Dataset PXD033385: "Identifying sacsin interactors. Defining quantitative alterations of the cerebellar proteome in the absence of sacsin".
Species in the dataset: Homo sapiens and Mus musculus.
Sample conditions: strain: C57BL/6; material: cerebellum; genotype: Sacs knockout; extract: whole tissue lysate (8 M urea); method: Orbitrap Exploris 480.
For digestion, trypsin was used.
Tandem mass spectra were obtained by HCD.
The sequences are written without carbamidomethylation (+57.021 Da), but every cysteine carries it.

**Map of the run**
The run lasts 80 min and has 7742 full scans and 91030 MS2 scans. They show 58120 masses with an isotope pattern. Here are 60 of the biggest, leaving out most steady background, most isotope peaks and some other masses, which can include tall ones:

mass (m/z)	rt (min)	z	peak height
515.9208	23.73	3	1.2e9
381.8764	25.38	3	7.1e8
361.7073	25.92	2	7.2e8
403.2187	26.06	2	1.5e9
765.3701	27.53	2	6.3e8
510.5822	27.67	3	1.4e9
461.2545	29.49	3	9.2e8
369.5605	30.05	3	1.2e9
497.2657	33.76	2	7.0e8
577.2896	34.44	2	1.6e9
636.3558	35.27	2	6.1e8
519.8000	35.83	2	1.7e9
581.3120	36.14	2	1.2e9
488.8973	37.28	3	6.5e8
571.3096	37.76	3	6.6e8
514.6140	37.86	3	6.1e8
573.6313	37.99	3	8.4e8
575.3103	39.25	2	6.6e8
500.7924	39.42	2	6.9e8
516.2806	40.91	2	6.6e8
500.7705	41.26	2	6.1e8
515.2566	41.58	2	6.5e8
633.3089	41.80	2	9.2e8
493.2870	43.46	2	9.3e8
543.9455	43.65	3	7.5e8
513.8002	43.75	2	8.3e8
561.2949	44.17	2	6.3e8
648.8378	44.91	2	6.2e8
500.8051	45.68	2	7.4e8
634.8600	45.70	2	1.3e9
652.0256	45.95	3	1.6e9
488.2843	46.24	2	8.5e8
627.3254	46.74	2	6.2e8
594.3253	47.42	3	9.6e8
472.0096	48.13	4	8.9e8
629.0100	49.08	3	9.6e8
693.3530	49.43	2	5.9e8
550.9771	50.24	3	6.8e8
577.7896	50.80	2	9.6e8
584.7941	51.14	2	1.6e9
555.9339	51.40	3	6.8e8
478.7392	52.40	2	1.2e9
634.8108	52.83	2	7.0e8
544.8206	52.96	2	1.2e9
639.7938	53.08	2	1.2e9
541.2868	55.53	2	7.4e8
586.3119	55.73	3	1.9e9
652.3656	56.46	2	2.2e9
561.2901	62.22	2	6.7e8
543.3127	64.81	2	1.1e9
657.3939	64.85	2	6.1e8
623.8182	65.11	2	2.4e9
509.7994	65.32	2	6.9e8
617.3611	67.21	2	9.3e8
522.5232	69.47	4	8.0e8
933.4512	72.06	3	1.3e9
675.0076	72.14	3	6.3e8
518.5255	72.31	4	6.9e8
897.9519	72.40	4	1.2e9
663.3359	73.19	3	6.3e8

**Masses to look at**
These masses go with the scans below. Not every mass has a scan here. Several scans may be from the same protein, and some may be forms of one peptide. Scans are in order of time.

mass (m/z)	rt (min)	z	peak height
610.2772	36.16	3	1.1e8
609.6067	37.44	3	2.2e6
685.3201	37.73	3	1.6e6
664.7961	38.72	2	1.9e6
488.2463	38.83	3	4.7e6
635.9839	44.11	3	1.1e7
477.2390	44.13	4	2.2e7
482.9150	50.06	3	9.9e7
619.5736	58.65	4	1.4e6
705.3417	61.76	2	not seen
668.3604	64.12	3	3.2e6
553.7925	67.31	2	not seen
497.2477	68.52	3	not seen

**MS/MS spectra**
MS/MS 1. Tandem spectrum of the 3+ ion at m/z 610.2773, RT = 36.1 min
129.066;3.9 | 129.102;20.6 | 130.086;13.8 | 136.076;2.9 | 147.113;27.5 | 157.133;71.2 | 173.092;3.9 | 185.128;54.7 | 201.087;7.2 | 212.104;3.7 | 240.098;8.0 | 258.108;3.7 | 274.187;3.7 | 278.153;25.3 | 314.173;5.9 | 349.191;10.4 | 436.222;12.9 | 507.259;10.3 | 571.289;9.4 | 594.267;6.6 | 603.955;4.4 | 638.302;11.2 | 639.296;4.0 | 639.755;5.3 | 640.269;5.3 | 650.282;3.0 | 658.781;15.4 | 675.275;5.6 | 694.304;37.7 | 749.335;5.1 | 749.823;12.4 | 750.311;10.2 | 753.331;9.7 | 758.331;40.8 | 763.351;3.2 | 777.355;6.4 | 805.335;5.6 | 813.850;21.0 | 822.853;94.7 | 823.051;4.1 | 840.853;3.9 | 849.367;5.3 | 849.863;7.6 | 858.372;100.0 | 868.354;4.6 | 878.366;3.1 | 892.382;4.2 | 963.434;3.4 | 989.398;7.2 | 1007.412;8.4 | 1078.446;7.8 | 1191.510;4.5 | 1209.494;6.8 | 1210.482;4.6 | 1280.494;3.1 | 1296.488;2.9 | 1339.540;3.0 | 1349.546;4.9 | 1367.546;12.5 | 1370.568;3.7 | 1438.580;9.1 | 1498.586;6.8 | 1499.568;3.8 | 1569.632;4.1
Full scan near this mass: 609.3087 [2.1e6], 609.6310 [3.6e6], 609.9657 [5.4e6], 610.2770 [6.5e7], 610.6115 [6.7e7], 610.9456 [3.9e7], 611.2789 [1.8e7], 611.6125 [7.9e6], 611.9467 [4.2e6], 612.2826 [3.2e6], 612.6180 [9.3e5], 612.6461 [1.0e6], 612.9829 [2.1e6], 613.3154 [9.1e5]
Best match: LAEQAERYDDMASAMK
ID confidence: 99%
Protein: 14-3-3 protein eta (Ywhah, P68510)
Fragment annotation:
y1	147.113
y2	278.153
y3	349.191
y4	436.222
y5	507.259
y6	638.302
y7	753.331
y8	868.354
y10^2	594.267
y11^2	658.781
y12^2	694.304
y13^2	758.331
y14^2	822.853
y15^2	858.372
b2	185.128
b3	314.173
y1-18	129.102
y1-17	130.086
y12-17	1370.568
y13-17^2	749.823
y14-18^2	813.850
y15-18^2	849.367
y15-17^2	849.863
a2	157.133
int(AE-28)	173.092
int(AE)	201.087
int(EQ-18)	240.098
int(EQ)	258.108
imm. Y	136.076

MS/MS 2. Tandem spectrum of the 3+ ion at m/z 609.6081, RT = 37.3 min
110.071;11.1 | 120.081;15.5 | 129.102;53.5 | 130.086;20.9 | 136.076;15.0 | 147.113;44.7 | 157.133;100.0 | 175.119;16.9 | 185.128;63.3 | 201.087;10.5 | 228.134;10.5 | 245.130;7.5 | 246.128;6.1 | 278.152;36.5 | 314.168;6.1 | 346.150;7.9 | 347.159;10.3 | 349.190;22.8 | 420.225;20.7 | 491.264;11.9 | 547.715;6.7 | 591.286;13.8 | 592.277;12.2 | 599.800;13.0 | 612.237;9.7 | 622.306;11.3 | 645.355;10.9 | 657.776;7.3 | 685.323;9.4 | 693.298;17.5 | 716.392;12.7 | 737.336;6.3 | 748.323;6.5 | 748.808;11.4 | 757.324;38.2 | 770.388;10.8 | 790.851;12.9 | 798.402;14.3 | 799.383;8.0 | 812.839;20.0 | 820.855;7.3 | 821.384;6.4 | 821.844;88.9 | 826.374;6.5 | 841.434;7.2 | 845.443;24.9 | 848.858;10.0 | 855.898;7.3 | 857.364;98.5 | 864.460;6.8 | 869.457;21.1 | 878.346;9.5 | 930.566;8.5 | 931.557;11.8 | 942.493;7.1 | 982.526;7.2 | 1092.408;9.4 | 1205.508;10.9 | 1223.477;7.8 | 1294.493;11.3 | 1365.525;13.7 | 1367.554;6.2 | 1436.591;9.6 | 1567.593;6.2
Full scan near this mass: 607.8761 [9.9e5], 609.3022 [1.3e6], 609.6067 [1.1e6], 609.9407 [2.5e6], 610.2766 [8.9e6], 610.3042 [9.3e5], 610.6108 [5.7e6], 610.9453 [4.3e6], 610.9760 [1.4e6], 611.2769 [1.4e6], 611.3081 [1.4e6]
Best match: LAEQAERYDDM(+15.99)AS(-18.01)AMK
ID confidence: 30%
Not ruled out: LAEQAERYD(-18.01)DM(+15.99)ASAMK (confidence 25%); LAEQAERYDD(-18.01)M(+15.99)ASAMK (confidence 20%); LAEQAE(-18.01)RYDDM(+15.99)ASAMK (confidence 10%)
The site of the modification is ambiguous.
Protein: 14-3-3 protein eta (Ywhah, P68510)
Fragment annotation, taking the likeliest candidate:
y1	147.113
y2	278.152
y3	349.190
y5^2	245.130
y11^2	657.776
y12^2	693.298
y13^2	757.324
y14^2	821.844
y15^2	857.364
b2	185.128
b3	314.168
y1-18	129.102
y1-17	130.086
y13-18^2	748.323
y13-17^2	748.808
y14-18^2	812.839
y15-17^2	848.858
a2	157.133
int(AE)	201.087
imm. Y	136.076

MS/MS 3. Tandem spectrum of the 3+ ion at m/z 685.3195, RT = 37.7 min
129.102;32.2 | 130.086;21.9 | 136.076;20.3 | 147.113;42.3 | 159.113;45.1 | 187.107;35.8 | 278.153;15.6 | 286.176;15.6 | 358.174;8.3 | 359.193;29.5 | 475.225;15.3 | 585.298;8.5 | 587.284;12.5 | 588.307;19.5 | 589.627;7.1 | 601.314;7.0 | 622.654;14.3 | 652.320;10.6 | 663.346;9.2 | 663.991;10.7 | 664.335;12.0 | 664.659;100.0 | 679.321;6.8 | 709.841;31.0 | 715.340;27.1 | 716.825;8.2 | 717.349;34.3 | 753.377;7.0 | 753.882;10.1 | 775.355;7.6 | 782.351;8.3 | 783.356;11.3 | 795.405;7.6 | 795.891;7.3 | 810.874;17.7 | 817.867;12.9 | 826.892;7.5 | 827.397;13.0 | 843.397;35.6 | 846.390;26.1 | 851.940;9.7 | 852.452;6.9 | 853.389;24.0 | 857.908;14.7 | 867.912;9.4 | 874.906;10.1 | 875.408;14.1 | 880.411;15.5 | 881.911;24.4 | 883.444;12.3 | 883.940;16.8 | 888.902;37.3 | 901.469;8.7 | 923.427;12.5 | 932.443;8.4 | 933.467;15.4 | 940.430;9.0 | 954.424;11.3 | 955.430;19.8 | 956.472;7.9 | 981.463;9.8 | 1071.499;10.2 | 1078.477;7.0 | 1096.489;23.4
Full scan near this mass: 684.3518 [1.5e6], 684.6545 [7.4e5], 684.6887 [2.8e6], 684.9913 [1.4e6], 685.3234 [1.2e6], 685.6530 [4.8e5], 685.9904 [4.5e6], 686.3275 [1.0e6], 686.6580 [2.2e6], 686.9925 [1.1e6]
Best match: ARLAEQAERYDDM(+15.99)AS(-18.01)AMK
ID confidence: 40%
Protein: 14-3-3 protein eta (Ywhah, P68510), if the peptide is right
Fragment annotation:
y1	147.113
y2	278.153
b11^2	652.320
b12^2	709.841
b13^2	783.356
b15^2	853.389
b16^2	888.902
b17^2	954.424
y1-18	129.102
y1-17	130.086
prec-64^3	663.991
prec-18^3	679.321
imm. Y	136.076

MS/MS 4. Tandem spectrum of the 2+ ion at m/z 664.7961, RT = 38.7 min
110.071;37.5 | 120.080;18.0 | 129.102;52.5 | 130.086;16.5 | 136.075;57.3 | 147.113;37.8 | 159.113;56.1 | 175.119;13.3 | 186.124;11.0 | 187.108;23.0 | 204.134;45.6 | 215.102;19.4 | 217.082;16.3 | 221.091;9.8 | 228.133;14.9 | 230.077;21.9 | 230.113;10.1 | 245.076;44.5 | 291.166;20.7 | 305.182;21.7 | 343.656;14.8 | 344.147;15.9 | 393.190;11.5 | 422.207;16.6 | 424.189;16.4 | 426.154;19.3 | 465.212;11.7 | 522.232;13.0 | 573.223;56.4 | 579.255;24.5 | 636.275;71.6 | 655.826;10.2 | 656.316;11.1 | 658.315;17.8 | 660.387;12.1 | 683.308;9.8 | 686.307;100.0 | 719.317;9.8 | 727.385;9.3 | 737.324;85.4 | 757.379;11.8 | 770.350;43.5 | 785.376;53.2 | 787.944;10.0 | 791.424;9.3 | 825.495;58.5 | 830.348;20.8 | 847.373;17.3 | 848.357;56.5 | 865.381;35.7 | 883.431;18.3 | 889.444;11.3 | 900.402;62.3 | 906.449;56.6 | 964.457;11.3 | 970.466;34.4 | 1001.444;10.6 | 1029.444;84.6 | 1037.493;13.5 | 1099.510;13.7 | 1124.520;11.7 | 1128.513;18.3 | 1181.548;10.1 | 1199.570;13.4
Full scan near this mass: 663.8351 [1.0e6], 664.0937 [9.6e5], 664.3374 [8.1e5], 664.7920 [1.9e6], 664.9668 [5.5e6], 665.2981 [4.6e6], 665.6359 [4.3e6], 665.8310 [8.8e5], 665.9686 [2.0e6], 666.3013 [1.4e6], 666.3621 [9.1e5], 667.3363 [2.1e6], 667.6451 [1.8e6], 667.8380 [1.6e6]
Best match: NDESLSMDYVR
ID confidence: 90%
Protein: Intermembrane lipid transfer protein VPS13A (Vps13a, Q5H8C4)
Fragment annotation:
y1	175.119
y5	683.308
y6	770.350
y7	883.431
y8	970.466
y9	1099.510
b2	230.077
imm. Y	136.075
Probably co-isolated: HGCAFLVDEVQTGGGCTGK [z=3] - y1 147.113, y2 204.134, y3 305.182, b4 426.154, y4 465.212, y5 522.232, b5 573.223, y6 579.255, y7 636.275, b6 686.307, y8 737.324, b7 785.376, y9 865.381, b8 900.402, y10 964.457, b9 1029.444, b10 1128.513

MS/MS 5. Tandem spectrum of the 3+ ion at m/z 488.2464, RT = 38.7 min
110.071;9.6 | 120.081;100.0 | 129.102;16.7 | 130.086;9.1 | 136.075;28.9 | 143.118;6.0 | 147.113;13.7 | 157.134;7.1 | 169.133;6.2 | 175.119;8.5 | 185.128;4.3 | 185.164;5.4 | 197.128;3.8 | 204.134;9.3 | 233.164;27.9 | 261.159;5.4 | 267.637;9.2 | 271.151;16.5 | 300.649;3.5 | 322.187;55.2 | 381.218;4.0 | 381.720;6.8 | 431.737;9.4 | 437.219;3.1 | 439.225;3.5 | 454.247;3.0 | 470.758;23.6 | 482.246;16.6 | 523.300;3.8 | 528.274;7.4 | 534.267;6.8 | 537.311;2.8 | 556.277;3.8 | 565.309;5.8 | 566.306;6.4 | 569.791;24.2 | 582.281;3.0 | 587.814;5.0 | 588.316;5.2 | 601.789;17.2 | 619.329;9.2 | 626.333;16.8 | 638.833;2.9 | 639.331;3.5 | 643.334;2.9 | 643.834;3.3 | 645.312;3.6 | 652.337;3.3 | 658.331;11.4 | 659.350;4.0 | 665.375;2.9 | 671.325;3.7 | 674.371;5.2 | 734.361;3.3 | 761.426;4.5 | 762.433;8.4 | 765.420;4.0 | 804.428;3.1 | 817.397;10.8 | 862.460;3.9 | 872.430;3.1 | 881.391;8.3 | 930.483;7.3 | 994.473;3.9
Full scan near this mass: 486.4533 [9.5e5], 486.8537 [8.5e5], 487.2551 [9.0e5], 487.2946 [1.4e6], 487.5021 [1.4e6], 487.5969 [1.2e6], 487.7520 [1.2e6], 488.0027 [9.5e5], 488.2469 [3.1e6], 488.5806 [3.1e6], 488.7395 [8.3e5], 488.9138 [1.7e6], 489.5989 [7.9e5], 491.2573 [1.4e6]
Best match: FLM(+15.99)DLRHPDFR
ID confidence: 99%
Protein: Isoform 2 of Syntaxin-binding protein 1 (Stxbp1, O08599-2)
Fragment annotation:
y1	175.119
y2	322.187
y4	534.267
y4^2	267.637
y5	671.325
y7^2	470.758
y8^2	528.274
y9^2	601.789
y10^2	658.331
y10^3	439.225
b2	261.159
y9-64^2	569.791
y10-64^2	626.333
a2	233.164
prec-18^3	482.246
imm. H	110.071
imm. F	120.081

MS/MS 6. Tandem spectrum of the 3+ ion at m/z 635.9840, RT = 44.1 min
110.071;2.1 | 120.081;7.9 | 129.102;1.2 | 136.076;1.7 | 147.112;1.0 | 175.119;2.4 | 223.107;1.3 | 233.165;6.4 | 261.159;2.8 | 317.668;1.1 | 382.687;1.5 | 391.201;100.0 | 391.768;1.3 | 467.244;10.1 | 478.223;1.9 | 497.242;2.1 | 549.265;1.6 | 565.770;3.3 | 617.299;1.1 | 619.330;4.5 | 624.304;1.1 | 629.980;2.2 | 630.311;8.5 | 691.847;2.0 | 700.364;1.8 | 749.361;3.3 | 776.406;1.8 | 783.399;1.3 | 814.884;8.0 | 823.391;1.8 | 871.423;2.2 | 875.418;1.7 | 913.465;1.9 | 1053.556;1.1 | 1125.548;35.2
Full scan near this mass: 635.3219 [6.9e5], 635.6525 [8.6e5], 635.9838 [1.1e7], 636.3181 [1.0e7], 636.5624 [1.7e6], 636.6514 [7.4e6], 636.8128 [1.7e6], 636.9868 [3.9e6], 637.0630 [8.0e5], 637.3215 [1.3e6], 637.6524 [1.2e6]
Relative to scan 5, the neutral mass is about 443.21 Da heavier. Recurring here: scan 5's b2 and y1. Moved by the same mass, divided by the ion's charge: that scan's y9^2 to 823.391 (y13^2 here).
Best match: FLMDLRHPDFRESSR
ID confidence: 99%
Protein: Isoform 2 of Syntaxin-binding protein 1 (Stxbp1, O08599-2)
Fragment annotation:
y1	175.119
y4	478.223
y5^2	317.668
y6^2	391.201
y8^2	497.242
y9^2	565.770
y11^2	700.364
y13^2	823.391
y13^3	549.265
b2	261.159
b6	776.406
b7	913.465
b9	1125.548
y5-17	617.299
y6-17^2	382.687
y11-17^2	691.847
y12-17^2	749.361
y13-17^2	814.884
y14-17^2	871.423
a2	233.165
prec-18^3	629.980
prec-17^3	630.311
imm. H	110.071
imm. F	120.081

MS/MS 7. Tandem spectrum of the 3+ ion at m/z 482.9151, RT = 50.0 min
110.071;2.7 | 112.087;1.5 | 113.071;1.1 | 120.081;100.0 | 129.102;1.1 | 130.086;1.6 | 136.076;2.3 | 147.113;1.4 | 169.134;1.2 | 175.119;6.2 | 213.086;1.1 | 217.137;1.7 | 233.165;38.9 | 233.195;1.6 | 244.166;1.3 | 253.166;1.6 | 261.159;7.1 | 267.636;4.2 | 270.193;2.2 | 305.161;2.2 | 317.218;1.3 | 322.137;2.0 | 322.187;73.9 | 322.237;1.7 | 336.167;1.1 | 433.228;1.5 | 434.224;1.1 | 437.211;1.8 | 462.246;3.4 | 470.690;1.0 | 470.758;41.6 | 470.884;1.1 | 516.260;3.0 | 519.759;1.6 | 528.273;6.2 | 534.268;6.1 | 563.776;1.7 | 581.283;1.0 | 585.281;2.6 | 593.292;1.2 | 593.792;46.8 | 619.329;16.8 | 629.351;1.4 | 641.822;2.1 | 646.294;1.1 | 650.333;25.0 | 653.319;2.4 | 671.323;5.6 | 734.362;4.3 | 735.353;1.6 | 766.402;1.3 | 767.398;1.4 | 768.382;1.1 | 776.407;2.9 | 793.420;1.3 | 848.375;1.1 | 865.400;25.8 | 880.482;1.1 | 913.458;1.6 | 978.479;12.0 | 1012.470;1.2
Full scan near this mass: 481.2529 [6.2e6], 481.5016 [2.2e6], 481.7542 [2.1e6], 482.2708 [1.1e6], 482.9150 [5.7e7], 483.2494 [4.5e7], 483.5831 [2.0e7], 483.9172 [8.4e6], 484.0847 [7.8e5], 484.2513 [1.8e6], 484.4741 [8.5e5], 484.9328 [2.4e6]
Relative to scan 5, this peptide measures about 15.99 Da lighter. Shared peaks include that scan's b2, y1, y2, y4, y4^2, y5, y7^2 and y8^2. Shifted by that mass, divided by the ion's charge: that scan's y9^2 to 593.792, y10^2 to 650.333.
Best match: FLMDLRHPDFR
ID confidence: 99%
Protein: Isoform 2 of Syntaxin-binding protein 1 (Stxbp1, O08599-2)
Fragment annotation:
y1	175.119
y2	322.187
y3	437.211
y4	534.268
y4^2	267.636
y5	671.323
y5^2	336.167
y7^2	470.758
y8^2	528.273
y9^2	593.792
y10^2	650.333
b2	261.159
b6	776.407
b7	913.458
y2-17	305.161
y4-18	516.260
y5-18	653.319
y7-17^2	462.246
y8-17^2	519.759
y9-17^2	585.281
y10-17^2	641.822
a2	233.165
int(PD)	213.086
int(LR)	270.193
imm. H	110.071
imm. R-17	112.087
imm. F	120.081

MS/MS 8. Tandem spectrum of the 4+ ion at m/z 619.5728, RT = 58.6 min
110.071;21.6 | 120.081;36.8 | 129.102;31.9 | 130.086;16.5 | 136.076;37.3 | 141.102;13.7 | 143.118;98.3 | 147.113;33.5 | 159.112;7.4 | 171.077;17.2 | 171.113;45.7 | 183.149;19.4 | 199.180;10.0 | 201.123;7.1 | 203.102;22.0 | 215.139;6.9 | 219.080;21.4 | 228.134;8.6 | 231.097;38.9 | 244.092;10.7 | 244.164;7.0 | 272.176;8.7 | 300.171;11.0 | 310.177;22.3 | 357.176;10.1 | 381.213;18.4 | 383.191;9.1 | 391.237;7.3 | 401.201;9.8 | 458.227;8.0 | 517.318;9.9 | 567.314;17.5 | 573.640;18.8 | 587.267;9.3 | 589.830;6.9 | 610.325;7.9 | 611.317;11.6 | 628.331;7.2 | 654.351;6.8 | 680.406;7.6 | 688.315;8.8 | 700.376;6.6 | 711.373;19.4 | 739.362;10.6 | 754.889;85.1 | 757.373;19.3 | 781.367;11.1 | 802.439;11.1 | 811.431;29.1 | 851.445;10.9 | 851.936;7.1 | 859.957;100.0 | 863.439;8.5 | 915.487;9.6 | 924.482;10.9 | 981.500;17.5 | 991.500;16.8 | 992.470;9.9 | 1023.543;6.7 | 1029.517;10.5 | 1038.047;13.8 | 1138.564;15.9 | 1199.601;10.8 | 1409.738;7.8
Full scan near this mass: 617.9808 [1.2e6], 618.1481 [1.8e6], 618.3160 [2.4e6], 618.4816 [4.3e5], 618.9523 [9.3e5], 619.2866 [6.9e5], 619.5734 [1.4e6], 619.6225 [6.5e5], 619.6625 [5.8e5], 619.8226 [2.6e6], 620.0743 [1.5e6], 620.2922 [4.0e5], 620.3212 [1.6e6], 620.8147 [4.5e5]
Best match: AVTELNEPLSNEDRNLLSVAYK
ID confidence: 99%
Protein: 14-3-3 protein eta (Ywhah, P68510)
Fragment annotation:
y1	147.113
y2	310.177
y3	381.213
y5	567.314
y10^2	589.830
y11^2	654.351
y12^2	711.373
y13^2	754.889
y14^2	811.431
y15^2	859.957
y15^3	573.640
y16^2	924.482
y17^2	981.500
y18^2	1038.047
b2	171.113
b4	401.201
b6	628.331
b7	757.373
y1-18	129.102
y1-17	130.086
y15-17^2	851.445
b4-18	383.191
b6-18	610.325
b7-18	739.362
a2	143.118
a3	244.164
int(VT)	201.123
int(TE-28)	203.102
int(LN)	228.134
int(TE)	231.097
int(NE)	244.092
int(ELN)	357.176
int(TELN)	458.227
imm. Y	136.076

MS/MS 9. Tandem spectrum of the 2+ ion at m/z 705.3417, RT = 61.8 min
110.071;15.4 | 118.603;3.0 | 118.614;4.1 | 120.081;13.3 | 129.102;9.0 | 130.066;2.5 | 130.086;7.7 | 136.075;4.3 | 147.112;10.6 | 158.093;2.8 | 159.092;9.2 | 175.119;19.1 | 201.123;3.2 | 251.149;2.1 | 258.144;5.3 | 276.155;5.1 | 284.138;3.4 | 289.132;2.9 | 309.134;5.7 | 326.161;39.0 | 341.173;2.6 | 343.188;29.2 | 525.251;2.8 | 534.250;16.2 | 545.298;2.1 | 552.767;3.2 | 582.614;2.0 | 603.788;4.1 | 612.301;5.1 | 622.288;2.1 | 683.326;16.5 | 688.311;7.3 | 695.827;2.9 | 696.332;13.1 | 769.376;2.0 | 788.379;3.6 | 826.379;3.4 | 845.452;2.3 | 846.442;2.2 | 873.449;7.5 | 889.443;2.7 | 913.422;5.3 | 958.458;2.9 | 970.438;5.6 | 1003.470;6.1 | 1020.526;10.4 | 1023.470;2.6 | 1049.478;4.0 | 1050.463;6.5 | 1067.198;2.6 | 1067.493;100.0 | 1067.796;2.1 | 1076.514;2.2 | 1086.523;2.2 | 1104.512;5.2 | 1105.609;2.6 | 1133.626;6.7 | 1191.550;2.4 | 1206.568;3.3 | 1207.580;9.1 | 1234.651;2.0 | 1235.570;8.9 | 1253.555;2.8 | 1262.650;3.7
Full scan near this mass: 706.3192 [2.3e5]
Best match: WRPGSGFTNTMR
ID confidence: 99%
Protein: Pyruvate kinase PKM (Pkm, P52480)
Fragment annotation:
y1	175.119
y5	622.288
y6	769.376
y7	826.379
y8	913.422
y9	970.438
y10	1067.493
y10^2	534.250
y11^2	612.301
b2	343.188
b7	788.379
b8	889.443
b9	1003.470
b10	1104.512
b10^2	552.767
b11	1235.570
y1-17	158.093
y2-17	289.132
y10-18	1049.478
y10-17	1050.463
y10-18^2	525.251
y11-17	1206.568
y11-17^2	603.788
b2-17	326.161
b10-18	1086.523
prec-18^2	696.332
imm. F	120.081
imm. W	159.092

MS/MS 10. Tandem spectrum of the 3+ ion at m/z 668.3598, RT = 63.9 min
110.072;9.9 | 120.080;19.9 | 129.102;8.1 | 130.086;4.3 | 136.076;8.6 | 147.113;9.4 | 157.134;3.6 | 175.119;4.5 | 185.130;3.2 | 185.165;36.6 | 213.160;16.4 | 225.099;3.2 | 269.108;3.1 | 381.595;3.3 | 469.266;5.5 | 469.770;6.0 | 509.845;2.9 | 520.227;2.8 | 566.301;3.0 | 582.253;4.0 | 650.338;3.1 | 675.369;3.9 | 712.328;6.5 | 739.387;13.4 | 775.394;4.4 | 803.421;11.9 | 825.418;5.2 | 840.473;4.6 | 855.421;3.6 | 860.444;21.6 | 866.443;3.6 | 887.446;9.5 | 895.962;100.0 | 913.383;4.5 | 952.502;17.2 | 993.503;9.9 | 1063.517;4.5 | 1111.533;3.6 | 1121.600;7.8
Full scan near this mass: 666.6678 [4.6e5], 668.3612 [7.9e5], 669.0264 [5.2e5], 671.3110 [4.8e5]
Best match: VIANQQSRLPALQMFMR
ID confidence: 99%
Protein: 55 kDa erythrocyte membrane protein (Mpp1, P70290)
Fragment annotation:
y1	175.119
y5	712.328
y6	825.418
y8	993.503
y11^2	675.369
y12^2	739.387
y13^2	803.421
y14^2	860.444
y15^2	895.962
y16^2	952.502
b2	213.160
y15-17^2	887.446
a2	185.165
int(IA-28)	157.134
int(IA)	185.130
imm. F	120.080

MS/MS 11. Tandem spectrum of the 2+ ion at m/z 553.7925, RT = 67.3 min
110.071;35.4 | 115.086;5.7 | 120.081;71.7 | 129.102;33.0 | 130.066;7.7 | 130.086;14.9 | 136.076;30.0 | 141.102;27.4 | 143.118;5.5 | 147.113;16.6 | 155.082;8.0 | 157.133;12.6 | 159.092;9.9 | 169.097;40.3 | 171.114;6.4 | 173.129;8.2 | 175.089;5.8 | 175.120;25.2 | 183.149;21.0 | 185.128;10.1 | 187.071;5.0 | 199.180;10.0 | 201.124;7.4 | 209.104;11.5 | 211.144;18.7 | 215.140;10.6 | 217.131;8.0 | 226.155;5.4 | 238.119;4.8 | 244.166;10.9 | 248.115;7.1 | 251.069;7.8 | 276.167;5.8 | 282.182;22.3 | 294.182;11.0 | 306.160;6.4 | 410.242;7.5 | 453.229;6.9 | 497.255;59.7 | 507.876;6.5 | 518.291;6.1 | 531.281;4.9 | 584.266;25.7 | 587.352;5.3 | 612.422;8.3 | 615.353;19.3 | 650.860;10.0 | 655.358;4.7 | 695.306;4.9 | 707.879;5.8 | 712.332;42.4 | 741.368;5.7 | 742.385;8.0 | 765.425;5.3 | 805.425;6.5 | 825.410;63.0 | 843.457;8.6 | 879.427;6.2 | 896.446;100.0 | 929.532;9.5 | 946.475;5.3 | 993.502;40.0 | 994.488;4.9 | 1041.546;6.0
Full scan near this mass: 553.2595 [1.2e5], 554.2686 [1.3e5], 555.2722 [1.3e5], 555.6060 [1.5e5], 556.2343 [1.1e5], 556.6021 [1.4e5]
Compared with scan 10, the neutral mass is about 896.49 Da lighter. Shared peaks include scan 10's y1, y5, y6 and y8.
Best match: LPALQMFMR
ID confidence: 90%
Protein: 55 kDa erythrocyte membrane protein (Mpp1, P70290)
Fragment annotation:
y1	175.120
y2	306.160
y3	453.229
y4	584.266
y5	712.332
y6	825.410
y7	896.446
y8	993.502
y8^2	497.255
b2	211.144
b3	282.182
y5-17	695.306
y7-17	879.427
a2	183.149
int(PA-28)	141.102
int(AL-28)	157.133
int(PA)	169.097
int(AL)	185.128
int(PALQ)	410.242
imm. F	120.081

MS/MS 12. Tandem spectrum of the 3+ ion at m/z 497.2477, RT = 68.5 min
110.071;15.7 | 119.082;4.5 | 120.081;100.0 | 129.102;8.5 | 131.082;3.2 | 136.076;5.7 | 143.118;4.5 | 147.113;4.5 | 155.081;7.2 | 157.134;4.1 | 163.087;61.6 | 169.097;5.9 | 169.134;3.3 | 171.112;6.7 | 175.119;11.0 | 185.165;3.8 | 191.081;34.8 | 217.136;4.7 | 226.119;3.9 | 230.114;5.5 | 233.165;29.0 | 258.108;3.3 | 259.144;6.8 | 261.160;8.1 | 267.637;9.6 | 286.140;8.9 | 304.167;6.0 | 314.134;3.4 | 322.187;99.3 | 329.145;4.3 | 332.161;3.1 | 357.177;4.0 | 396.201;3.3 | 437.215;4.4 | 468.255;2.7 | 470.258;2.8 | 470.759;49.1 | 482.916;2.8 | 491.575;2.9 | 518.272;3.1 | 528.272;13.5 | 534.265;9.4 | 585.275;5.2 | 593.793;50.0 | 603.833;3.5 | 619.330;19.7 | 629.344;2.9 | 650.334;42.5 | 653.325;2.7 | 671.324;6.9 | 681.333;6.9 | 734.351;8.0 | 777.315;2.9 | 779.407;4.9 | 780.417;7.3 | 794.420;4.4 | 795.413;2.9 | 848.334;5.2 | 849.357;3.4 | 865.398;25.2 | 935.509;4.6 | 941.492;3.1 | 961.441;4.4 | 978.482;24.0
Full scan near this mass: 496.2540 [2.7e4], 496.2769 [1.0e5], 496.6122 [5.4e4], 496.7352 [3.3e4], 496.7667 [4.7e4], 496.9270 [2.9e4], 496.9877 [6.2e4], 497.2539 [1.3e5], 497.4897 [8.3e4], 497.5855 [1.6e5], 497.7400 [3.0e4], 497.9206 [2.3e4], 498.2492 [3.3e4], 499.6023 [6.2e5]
Relative to scan 7, this peptide measures about 43.00 Da heavier. The peaks in common include that scan's y3, y4, y4^2, y5, y7^2, y8^2, y9^2 and y10^2.
Best match: (+43.01)-FLMDLRHPDFR
ID confidence: 85%
Protein: Isoform 2 of Syntaxin-binding protein 1 (Stxbp1, O08599-2)
Fragment annotation:
y1	175.119
y2	322.187
y3	437.215
y4	534.265
y4^2	267.637
y5	671.324
y7^2	470.759
y8^2	528.272
y9^2	593.793
y9^3	396.201
y10^2	650.334
b1	191.081
b2	304.167
y9-17^2	585.275
a1	163.087
prec-17^3	491.575
imm. H	110.071
imm. F	120.081

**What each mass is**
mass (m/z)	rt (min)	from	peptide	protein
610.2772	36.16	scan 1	LAEQAERYDDMASAMK	Ywhah
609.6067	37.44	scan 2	LAEQAERYDDM(+15.99)AS(-18.01)AMK (site uncertain)	Ywhah
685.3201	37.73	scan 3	ARLAEQAERYDDM(+15.99)AS(-18.01)AMK (only a guess)	Ywhah, if the peptide is right
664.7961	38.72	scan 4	NDESLSMDYVR	Vps13a
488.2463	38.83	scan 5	FLM(+15.99)DLRHPDFR	Stxbp1
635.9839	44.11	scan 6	FLMDLRHPDFRESSR	Stxbp1
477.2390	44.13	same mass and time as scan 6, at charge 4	FLMDLRHPDFRESSR	Stxbp1
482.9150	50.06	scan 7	FLMDLRHPDFR	Stxbp1
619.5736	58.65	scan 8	AVTELNEPLSNEDRNLLSVAYK	Ywhah
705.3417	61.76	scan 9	WRPGSGFTNTMR	Pkm
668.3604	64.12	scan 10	VIANQQSRLPALQMFMR	Mpp1
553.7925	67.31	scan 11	LPALQMFMR	Mpp1
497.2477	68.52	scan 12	(+43.01)-FLMDLRHPDFR	Stxbp1

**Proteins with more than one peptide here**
- Scans 1, 2 and 8: 2 peptides of 14-3-3 protein eta (Ywhah, P68510). These scans cover residues 13-50 of its 246 residues. Scan 3 may belong here too.
- Scans 5, 6, 7 and 12: 2 peptides of Isoform 2 of Syntaxin-binding protein 1 (Stxbp1, O08599-2). These scans cover residues 578-592 of its 603 residues.
- Scans 10 and 11: 2 peptides of 55 kDa erythrocyte membrane protein (Mpp1, P70290). These scans cover residues 148-164 of its 466 residues.